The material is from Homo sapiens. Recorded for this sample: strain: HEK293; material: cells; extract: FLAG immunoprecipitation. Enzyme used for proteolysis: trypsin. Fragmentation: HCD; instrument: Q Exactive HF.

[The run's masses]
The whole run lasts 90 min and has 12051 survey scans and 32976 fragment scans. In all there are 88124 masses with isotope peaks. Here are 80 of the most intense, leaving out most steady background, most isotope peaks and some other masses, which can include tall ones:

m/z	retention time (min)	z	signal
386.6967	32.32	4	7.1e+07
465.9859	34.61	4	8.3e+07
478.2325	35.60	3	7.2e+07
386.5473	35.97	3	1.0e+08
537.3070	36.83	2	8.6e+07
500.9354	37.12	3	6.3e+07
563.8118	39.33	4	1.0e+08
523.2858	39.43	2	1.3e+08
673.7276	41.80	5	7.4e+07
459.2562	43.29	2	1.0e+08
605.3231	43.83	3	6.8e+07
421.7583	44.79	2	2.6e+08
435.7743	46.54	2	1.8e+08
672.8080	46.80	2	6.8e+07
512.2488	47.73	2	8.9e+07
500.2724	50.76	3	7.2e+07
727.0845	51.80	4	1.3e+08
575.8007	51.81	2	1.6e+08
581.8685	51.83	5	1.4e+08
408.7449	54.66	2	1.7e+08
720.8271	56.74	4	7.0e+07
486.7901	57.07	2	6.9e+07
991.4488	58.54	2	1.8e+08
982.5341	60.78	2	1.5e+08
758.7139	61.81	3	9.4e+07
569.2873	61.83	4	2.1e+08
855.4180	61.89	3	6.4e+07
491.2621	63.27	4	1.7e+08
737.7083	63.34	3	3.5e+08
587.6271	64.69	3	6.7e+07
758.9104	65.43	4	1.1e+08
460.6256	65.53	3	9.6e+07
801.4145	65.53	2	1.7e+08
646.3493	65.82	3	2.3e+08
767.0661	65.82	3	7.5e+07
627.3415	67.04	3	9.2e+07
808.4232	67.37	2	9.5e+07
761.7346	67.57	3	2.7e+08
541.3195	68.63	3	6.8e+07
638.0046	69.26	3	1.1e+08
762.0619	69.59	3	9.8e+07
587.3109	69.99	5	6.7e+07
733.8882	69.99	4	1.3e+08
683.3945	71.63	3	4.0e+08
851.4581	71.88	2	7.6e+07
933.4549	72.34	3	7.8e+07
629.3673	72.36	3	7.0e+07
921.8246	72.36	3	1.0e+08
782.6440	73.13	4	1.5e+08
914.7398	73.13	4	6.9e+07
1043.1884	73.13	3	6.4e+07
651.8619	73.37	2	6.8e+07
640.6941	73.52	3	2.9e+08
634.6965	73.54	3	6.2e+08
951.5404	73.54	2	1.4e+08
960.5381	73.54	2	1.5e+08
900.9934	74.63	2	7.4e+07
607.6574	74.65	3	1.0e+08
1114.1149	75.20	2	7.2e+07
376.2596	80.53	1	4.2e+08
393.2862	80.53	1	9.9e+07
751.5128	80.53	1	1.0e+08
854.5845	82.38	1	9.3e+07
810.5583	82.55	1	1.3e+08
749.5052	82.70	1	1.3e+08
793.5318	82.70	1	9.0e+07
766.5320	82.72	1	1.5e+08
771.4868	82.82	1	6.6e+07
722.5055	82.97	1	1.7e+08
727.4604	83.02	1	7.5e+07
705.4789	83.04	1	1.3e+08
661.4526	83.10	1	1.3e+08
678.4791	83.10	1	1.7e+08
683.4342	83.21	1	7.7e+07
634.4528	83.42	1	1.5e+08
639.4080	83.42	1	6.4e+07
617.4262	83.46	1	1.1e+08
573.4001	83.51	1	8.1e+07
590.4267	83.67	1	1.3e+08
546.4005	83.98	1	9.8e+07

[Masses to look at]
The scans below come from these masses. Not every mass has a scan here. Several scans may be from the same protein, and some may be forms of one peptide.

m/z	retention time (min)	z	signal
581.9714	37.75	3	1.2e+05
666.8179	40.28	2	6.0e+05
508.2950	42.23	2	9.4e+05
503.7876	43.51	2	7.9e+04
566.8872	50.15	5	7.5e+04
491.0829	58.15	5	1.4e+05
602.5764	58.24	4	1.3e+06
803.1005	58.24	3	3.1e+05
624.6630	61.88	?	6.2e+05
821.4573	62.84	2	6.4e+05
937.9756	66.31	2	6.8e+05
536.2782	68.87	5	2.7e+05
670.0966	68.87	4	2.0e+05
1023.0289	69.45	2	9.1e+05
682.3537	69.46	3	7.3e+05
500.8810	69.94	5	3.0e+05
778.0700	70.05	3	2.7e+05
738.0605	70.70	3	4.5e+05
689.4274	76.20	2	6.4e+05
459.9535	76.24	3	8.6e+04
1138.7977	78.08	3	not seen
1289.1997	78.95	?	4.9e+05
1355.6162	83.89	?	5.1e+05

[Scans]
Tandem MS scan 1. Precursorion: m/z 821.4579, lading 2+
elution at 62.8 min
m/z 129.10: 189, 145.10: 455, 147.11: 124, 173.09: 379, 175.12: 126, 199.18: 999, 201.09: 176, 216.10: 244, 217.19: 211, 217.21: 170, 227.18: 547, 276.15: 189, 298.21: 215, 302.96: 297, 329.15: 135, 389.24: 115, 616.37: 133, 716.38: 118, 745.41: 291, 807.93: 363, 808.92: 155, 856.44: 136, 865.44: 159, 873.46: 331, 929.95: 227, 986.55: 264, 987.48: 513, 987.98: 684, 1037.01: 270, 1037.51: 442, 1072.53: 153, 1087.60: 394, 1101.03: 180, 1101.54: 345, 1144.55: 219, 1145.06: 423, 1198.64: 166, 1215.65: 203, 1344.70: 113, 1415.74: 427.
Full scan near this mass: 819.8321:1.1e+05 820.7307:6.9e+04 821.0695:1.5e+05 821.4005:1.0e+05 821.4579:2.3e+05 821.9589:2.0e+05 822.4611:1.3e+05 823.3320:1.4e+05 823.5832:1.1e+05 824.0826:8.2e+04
Assignment: LIAEQTLQENLIEK
Estimated confidence: very high
Source protein: Telomere-associated protein RIF1 (RIF1, Q5UIP0)
Annotated peaks: 129.10: y1-18 | 147.11: y1 | 173.09: int. AE-28 | 199.18: a2 | 201.09: int. AE | 227.18: b2 | 276.15: y2 | 298.21: b3 | 329.15: int. AEQ | 389.24: y3 | 616.37: y5 | 745.41: y6 | 856.44: y7-17 | 873.46: y7 | 986.55: y8 | 1087.60: y9 | 1198.64: y10-17 | 1215.65: y10 | 1344.70: y11 | 1415.74: y12

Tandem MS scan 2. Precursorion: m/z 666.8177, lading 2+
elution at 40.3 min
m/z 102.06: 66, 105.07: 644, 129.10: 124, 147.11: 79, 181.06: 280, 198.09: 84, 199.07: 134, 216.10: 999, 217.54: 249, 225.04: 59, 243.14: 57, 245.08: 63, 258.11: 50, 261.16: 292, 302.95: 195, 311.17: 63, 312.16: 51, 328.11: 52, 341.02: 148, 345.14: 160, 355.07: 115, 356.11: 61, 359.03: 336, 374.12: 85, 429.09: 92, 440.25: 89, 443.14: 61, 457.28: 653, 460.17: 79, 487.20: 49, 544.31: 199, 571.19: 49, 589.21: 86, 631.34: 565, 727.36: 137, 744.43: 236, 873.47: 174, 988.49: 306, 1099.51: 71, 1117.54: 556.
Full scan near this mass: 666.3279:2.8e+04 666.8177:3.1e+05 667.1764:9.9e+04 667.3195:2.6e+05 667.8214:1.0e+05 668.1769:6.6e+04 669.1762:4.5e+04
Assignment: SQEDEISSPVNK
Estimated confidence: very high
Source protein: Telomere-associated protein RIF1 (RIF1, Q5UIP0)
Annotated peaks: 102.06: immonium E | 129.10: y1-18 | 147.11: y1 | 198.09: b2-18 | 199.07: b2-17 | 216.10: b2 | 245.08: int. ED | 258.11: int. QE | 261.16: y2 | 311.17: int. PVN | 328.11: b3-17 | 345.14: b3 | 356.11: int. EDE-18 | 374.12: int. EDE | 440.25: y4-17 | 443.14: b4-17 | 457.28: y4 | 460.17: b4 | 487.20: int. EDEI | 544.31: y5 | 571.19: b5-18 | 589.21: b5 | 631.34: y6 | 744.43: y7 | 873.47: y8 | 988.49: y9 | 1117.54: y10

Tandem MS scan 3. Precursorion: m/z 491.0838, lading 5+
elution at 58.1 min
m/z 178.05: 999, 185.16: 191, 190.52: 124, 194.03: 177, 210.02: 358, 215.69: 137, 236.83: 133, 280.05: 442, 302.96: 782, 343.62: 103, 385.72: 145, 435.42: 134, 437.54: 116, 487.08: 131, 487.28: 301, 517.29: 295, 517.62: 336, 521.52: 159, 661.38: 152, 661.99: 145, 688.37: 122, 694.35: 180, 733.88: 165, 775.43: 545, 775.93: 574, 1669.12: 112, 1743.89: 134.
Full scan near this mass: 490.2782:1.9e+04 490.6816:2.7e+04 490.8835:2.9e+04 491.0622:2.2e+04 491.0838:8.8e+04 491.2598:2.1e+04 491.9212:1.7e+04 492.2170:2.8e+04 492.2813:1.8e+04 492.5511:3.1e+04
Assignment: IRSYIHIRPGQLDVLKEFHK via the M+2 peak
Estimated confidence: low
Source protein: Phosphatidylglycerophosphatase and protein-tyrosine phosphatase 1 (PTPMT1, Q8WUK0), if the peptide is right
Annotated peaks: 385.72: b6^2 | 487.08: p-18^5 | 487.28: p-17^5 | 517.29: b13^3 | 517.62: b13^3 M+1 | 661.38: b11^2 | 688.37: y5 | 775.43: b13^2 | 775.93: b13^2 M+1

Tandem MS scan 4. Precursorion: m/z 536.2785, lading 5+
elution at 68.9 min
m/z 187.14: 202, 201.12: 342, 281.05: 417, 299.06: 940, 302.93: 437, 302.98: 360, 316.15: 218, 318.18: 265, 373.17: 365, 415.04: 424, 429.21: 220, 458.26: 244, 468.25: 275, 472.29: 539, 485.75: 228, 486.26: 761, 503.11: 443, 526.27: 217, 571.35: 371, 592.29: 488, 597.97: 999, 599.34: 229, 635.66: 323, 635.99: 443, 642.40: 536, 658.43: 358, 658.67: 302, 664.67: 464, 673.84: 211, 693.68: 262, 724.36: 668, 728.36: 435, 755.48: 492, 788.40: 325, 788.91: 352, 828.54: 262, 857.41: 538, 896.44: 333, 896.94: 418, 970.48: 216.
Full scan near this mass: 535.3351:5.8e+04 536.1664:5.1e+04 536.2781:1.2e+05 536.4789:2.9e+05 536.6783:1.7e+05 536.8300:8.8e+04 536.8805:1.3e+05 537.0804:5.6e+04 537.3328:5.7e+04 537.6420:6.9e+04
Assignment: IGISDISSLSEKTFQTLEC(cam)QHKR
Estimated confidence: very high
Source protein: Telomere-associated protein RIF1 (RIF1, Q5UIP0)
Annotated peaks: 201.12: int. IS | 316.15: int. ISD | 373.17: int. GISD | 429.21: y6^2 | 458.26: a5 | 468.25: b5-18 | 485.75: y7^2 | 486.26: b5 | 597.97: y14^3 | 599.34: b6 | 635.66: y15^3 | 635.99: y15^3 M+1 | 664.67: y16^3 | 673.84: y10^2 | 693.68: y17^3 | 724.36: y11^2 | 728.36: y5 | 788.40: y12^2 | 788.91: y12^2 M+1 | 857.41: y6 | 896.44: y14^2 | 896.94: y14^2 M+1 | 970.48: y7

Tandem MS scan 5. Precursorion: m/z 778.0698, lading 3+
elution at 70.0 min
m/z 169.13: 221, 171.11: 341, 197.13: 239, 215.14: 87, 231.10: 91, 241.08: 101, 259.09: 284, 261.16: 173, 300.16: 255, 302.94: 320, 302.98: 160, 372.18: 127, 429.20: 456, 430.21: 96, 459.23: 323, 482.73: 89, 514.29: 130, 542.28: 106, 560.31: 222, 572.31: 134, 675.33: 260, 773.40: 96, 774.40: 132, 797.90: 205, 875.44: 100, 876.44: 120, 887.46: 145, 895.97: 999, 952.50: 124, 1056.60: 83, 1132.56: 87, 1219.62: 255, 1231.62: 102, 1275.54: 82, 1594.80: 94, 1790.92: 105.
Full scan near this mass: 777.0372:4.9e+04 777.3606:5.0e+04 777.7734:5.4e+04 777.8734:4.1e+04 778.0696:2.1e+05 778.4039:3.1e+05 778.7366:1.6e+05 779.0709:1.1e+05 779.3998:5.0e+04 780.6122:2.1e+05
Assignment: GLEEIPVFDISEKTVN(deam)GIENK
Estimated confidence: very high
Source protein: Telomere-associated protein RIF1 (RIF1, Q5UIP0)
Annotated peaks: 169.13: int. PV-28 | 171.11: b2 | 197.13: int. PV | 231.10: int. EE-28 | 241.08: int. EE-18 | 259.09: int. EE | 261.16: y2 | 300.16: b3 | 372.18: y3-18 | 429.20: b4 | 459.23: int. PVFD | 514.29: a5 | 542.28: b5 | 560.31: y5 | 572.31: int. PVFDI | 675.33: y6 | 774.40: y7 | 797.90: y14^2 | 875.44: y8 | 887.46: y16-17^2 | 895.97: y16^2 | 952.50: y17^2 | 1219.62: y11 | 1594.80: y14 | 1790.92: y16

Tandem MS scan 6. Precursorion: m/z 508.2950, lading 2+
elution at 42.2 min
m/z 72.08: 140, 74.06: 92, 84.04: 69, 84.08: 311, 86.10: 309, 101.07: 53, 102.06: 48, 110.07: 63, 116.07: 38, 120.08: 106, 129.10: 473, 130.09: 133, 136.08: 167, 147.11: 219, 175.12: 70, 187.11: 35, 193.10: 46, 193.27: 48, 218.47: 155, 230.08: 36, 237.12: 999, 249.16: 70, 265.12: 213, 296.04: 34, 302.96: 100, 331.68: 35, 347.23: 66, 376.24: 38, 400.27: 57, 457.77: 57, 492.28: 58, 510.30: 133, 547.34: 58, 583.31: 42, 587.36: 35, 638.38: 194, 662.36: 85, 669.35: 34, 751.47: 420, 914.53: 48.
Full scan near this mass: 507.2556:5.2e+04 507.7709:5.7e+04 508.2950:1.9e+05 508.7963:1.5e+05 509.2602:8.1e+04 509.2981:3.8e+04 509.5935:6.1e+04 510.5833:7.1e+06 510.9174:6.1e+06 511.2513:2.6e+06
Assignment: TYLKYSIK
Estimated confidence: very high
Source protein: Histone H1.10 (H1-10, Q92522)
Annotated peaks: 74.06: a1 | 84.08: immonium K-17 | 86.10: immonium L/I | 129.10: y1-18 | 130.09: y1-17 | 136.08: immonium Y | 147.11: y1 | 237.12: a2 | 265.12: b2 | 347.23: y3 | 376.24: y6^2 | 457.77: y7^2 | 492.28: y4-18 | 510.30: y4 | 638.38: y5 | 669.35: b5 | 751.47: y6 | 914.53: y7

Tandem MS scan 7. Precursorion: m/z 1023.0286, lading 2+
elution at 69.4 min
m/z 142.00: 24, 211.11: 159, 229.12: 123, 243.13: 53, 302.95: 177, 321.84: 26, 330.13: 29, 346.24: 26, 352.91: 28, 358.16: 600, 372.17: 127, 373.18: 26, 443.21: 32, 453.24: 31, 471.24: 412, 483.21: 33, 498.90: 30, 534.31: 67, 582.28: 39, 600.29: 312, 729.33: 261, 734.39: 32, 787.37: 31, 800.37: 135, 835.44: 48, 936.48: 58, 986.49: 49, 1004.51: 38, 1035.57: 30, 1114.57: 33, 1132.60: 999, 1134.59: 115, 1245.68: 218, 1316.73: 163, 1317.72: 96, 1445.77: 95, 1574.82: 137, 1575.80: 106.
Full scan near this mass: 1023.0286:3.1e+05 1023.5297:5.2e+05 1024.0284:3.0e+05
Assignment: (ac)-SVELEEALPVTTAEGMAKK
Estimated confidence: very high
Source protein: Histone H1.10 (H1-10, Q92522)
Annotated peaks: 211.11: b2-18 | 229.12: b2 | 243.13: int. EL | 330.13: int. EEA | 346.24: y3 | 358.16: b3 | 372.17: int. ELE | 443.21: int. LEEA | 453.24: b4-18 | 471.24: b4 | 534.31: y5 | 582.28: b5-18 | 600.29: b5 | 729.33: b6 | 734.39: y7 | 800.37: b7 | 835.44: y8 | 936.48: y9 | 1132.60: y11 | 1245.68: y12 | 1316.73: y13 | 1445.77: y14 | 1574.82: y15

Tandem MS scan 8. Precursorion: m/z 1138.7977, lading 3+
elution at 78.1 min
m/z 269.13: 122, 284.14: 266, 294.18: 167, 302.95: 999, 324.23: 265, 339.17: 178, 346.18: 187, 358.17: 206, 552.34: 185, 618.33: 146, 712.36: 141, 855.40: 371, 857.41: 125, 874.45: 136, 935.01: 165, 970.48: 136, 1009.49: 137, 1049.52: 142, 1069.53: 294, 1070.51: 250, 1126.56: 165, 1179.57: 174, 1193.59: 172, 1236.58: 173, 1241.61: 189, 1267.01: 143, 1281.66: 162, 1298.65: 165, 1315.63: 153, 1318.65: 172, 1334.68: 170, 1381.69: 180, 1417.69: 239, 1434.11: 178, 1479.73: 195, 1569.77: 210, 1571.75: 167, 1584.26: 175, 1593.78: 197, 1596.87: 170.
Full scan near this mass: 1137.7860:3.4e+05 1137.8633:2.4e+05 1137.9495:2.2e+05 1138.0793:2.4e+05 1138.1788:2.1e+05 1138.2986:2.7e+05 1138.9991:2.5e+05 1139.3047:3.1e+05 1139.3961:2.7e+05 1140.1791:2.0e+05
Assignment: unassigned

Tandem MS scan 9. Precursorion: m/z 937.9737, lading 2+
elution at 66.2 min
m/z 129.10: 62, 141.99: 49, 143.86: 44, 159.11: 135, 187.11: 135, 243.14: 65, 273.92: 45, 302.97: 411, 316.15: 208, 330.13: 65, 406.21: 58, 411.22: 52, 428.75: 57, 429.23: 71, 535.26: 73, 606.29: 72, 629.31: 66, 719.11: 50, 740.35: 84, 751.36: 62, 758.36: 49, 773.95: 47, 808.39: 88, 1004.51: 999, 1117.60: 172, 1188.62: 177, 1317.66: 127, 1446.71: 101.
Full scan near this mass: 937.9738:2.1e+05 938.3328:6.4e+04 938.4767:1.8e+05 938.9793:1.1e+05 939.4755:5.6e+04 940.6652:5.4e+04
Assignment: SVELEEALPVTTAEGMAK
Estimated confidence: very high
Source protein: Histone H1.10 (H1-10, Q92522)
Annotated peaks: 129.10: y1-18 | 159.11: a2 | 187.11: b2 | 243.14: int. EL | 316.15: b3 | 330.13: int. EEA | 406.21: y4 | 411.22: b4-18 | 429.23: b4 | 535.26: y5 | 606.29: y6 | 740.35: b7-18 | 758.36: b7 | 808.39: y8 | 1004.51: y10 | 1117.60: y11 | 1188.62: y12 | 1317.66: y13 | 1446.71: y14

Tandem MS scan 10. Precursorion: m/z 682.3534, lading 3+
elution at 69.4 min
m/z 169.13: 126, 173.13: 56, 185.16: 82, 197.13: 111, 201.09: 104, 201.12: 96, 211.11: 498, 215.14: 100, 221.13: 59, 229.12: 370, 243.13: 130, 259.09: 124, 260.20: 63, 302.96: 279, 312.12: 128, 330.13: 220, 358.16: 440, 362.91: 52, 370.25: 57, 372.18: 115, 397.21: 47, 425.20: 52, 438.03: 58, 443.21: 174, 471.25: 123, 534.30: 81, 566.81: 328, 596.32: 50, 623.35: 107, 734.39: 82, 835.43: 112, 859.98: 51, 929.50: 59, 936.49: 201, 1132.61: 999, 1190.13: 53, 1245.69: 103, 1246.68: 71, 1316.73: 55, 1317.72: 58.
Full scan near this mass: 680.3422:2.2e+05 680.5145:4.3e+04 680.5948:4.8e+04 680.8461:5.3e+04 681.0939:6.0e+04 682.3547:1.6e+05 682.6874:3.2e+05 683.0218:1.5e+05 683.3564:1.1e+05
Same neutral mass as scan 7, in a different charge state and at about the same time. The peaks in common include that scan's b4, y5, y7, y8, y9, y11, y12 and y13.
Assignment: (ac)-SVELEEALPVTTAEGMAKK
Estimated confidence: very high
Source protein: Histone H1.10 (H1-10, Q92522)
Annotated peaks: 169.13: int. PV-28 | 197.13: int. PV | 201.09: int. EA | 201.12: a2 | 211.11: b2-18 | 215.14: int. EL-28 | 229.12: b2 | 243.13: int. EL | 259.09: int. EE | 312.12: int. EEA-18 | 330.13: int. EEA | 358.16: b3 | 372.18: int. ELE | 443.21: int. LEEA | 471.25: b4 | 534.30: y5 | 566.81: y11^2 | 623.35: y12^2 | 734.39: y7 | 835.43: y8 | 936.49: y9 | 1132.61: y11 | 1245.69: y12 | 1316.73: y13

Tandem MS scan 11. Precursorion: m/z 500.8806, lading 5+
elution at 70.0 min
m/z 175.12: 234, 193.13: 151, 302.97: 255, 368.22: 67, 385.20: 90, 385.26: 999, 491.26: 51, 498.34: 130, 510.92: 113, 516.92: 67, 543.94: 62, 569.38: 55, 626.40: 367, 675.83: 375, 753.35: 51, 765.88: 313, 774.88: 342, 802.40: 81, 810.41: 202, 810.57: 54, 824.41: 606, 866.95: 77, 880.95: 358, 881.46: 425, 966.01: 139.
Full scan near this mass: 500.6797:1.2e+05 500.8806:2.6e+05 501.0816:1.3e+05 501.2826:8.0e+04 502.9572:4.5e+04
Assignment: AHRDWYHRIDPTVLLGALPLR via the M+1 peak
Estimated confidence: high
Source protein: Phosphatidylglycerophosphatase and protein-tyrosine phosphatase 1 (PTPMT1, Q8WUK0)
Annotated peaks: 175.12: y1 | 193.13: y3^2 | 368.22: y3-17 | 385.26: y3 | 498.34: y4 | 516.92: b12^3 | 569.38: y5 | 626.40: y6 | 675.83: b10^2 | 765.88: b12-18^2 | 774.88: b12^2 | 824.41: b13^2 | 880.95: b14^2 | 881.46: b14^2 M+1 | 966.01: b16^2

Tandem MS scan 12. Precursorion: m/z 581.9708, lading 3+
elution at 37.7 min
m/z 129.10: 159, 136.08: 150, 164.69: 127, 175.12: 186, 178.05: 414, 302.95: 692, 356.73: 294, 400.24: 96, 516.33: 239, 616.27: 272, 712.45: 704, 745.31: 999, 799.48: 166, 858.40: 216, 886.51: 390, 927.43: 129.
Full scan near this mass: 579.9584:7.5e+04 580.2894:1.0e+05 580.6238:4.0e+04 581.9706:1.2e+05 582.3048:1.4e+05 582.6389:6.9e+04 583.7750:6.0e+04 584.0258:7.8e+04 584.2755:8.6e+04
Assignment: RSQEDEISSPVNKVR
Estimated confidence: very high
Source protein: Telomere-associated protein RIF1 (RIF1, Q5UIP0)
Annotated peaks: 175.12: y1 | 356.73: y6^2 | 400.24: y7^2 | 516.33: y4 | 616.27: b5 | 712.45: y6 | 745.31: b6 | 799.48: y7 | 858.40: b7 | 886.51: y8 | 927.43: b8-18

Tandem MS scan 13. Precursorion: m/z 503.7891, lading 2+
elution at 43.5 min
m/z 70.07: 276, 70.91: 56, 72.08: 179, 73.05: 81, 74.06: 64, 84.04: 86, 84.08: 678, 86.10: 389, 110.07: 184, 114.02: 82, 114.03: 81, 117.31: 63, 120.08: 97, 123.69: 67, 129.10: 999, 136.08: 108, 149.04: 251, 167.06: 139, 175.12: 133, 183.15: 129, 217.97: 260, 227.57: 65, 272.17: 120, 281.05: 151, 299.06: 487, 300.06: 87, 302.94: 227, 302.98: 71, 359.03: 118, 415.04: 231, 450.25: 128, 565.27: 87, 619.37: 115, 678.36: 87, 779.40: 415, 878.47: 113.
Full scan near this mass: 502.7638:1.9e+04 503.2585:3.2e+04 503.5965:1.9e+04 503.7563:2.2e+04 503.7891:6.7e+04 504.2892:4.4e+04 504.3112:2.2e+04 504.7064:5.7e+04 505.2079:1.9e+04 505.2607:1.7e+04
Assignment: KVTIDFAGR
Estimated confidence: very high
Source protein: Activating signal cointegrator 1 (TRIP4, Q15650)
Annotated peaks: 72.08: immonium V | 74.06: immonium T | 84.08: immonium K-17 | 86.10: immonium L/I | 120.08: immonium F | 175.12: y1 | 450.25: y4 | 565.27: y5 | 678.36: y6 | 779.40: y7 | 878.47: y8

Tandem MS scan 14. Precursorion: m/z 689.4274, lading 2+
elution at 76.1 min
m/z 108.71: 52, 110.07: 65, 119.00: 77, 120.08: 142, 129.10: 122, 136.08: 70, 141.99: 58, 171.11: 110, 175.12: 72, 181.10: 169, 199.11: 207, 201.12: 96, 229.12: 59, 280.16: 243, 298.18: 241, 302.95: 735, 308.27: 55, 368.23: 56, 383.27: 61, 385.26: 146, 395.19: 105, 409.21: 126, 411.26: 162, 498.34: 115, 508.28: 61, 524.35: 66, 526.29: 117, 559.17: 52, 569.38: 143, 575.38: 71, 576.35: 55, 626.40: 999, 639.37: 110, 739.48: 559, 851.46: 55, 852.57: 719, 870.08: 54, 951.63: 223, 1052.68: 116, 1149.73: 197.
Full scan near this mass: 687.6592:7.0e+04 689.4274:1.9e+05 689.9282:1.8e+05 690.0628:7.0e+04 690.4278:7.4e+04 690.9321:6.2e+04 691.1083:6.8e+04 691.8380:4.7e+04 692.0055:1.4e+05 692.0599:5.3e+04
Assignment: IDPTVLLGALPLR
Estimated confidence: very high
Source protein: Phosphatidylglycerophosphatase and protein-tyrosine phosphatase 1 (PTPMT1, Q8WUK0)
Annotated peaks: 171.11: int. LG | 175.12: y1 | 181.10: int. PT-18 | 199.11: int. PT | 201.12: a2 | 229.12: b2 | 298.18: a3 | 368.23: y3-17 | 383.27: int. VLLG | 385.26: y3 | 409.21: b4-18 | 411.26: int. PTVL | 498.34: y4 | 508.28: b5-18 | 526.29: b5 | 569.38: y5 | 575.38: y11^2 | 626.40: y6 | 639.37: b6 | 739.48: y7 | 852.57: y8 | 951.63: y9 | 1052.68: y10 | 1149.73: y11

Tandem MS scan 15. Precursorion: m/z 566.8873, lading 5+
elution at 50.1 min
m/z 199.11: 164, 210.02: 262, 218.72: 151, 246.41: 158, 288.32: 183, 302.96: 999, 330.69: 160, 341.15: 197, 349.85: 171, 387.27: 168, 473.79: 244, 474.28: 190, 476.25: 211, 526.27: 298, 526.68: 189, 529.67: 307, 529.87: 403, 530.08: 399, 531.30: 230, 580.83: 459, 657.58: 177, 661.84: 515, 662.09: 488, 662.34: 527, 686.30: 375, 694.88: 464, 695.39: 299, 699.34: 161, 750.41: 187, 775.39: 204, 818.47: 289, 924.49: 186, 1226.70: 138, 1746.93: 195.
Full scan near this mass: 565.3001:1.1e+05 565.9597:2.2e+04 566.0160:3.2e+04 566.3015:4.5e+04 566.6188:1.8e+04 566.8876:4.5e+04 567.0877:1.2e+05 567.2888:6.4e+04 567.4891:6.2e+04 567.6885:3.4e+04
Assignment: ADPENIKSEGDGTQDIVDKSSEKLVR
Estimated confidence: low
Source protein: Telomere-associated protein RIF1 (RIF1, Q5UIP0), if the peptide is right
Annotated peaks: 341.15: int. PEN | 387.27: y3 | 473.79: y8^2 | 529.67: y24^5 | 529.87: y24^5 M+1 | 530.08: y24^5 M+2 | 531.30: y9^2 | 580.83: y10^2 | 694.88: y12^2 | 750.41: y13-17^2 | 818.47: y7

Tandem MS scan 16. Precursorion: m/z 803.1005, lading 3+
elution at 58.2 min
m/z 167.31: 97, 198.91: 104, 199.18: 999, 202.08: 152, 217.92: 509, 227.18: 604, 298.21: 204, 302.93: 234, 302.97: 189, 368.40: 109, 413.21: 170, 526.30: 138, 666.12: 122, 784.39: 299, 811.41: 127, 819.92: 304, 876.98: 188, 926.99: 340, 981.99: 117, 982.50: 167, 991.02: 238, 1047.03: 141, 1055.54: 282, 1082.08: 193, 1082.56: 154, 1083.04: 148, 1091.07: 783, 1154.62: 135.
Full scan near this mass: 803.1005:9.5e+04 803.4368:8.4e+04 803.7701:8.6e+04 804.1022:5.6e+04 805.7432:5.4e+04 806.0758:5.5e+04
Against scan 1, this peptide measures about 765.38 Da heavier. Recurring here: that scan's b2 and b3. Shifted by that mass: scan 1's y3 to 1154.62 (y10 here).
Assignment: LIAEQTLQENLIEKGSNLHEK
Estimated confidence: high
Source protein: Telomere-associated protein RIF1 (RIF1, Q5UIP0)
Annotated peaks: 199.18: a2 | 202.08: int. SN | 227.18: b2 | 298.21: b3 | 413.21: y3 | 526.30: y4 | 784.39: y7 | 811.41: y14-17^2 | 819.92: y14^2 | 926.99: y16^2 | 982.50: y17-17^2 | 991.02: y17^2 | 1047.03: y18-17^2 | 1055.54: y18^2 | 1091.07: y19^2 | 1154.62: y10

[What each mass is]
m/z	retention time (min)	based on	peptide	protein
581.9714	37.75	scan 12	RSQEDEISSPVNKVR	RIF1
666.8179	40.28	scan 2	SQEDEISSPVNK	RIF1
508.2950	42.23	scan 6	TYLKYSIK	H1-10
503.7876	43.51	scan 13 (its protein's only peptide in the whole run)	KVTIDFAGR	TRIP4 (rests on one peptide)
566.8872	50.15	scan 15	ADPENIKSEGDGTQDIVDKSSEKLVR (uncertain)	RIF1, if the peptide is right
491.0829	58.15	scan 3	IRSYIHIRPGQLDVLKEFHK via the M+2 peak (uncertain)	PTPMT1, if the peptide is right
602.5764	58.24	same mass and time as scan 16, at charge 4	LIAEQTLQENLIEKGSNLHEK	RIF1
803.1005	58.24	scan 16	LIAEQTLQENLIEKGSNLHEK	RIF1
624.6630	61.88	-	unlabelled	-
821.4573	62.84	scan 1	LIAEQTLQENLIEK	RIF1
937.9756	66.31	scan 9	SVELEEALPVTTAEGMAK	H1-10
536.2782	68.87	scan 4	IGISDISSLSEKTFQTLEC(cam)QHKR	RIF1
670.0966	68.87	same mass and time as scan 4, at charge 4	IGISDISSLSEKTFQTLEC(cam)QHKR	RIF1
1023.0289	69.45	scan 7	(ac)-SVELEEALPVTTAEGMAKK	H1-10
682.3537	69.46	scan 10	(ac)-SVELEEALPVTTAEGMAKK	H1-10
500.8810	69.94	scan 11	AHRDWYHRIDPTVLLGALPLR via the M+1 peak	PTPMT1
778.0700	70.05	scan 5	GLEEIPVFDISEKTVN(deam)GIENK	RIF1
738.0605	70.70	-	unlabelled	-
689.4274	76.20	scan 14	IDPTVLLGALPLR	PTPMT1
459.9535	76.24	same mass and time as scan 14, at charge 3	IDPTVLLGALPLR	PTPMT1
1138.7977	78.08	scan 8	unlabelled	-
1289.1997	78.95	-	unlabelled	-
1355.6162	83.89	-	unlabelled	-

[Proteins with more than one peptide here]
- Scans 1, 2, 4, 5, 12 and 16: 6 peptides of Telomere-associated protein RIF1 (RIF1, Q5UIP0). These scans cover residues 1468-1488, 1700-1722, 2188-2202 and 2370-2390 of its 2472 residues. Scan 15 may belong here too.
- Scans 6, 7, 9 and 10: 3 peptides of Histone H1.10 (H1-10, Q92522). These scans cover residues 2-20 and 87-94 of its 213 residues.
- Scans 11 and 14: 2 peptides of Phosphatidylglycerophosphatase and protein-tyrosine phosphatase 1 (PTPMT1, Q8WUK0). These scans cover residues 33-53 of its 201 residues. Scan 3 may belong here too.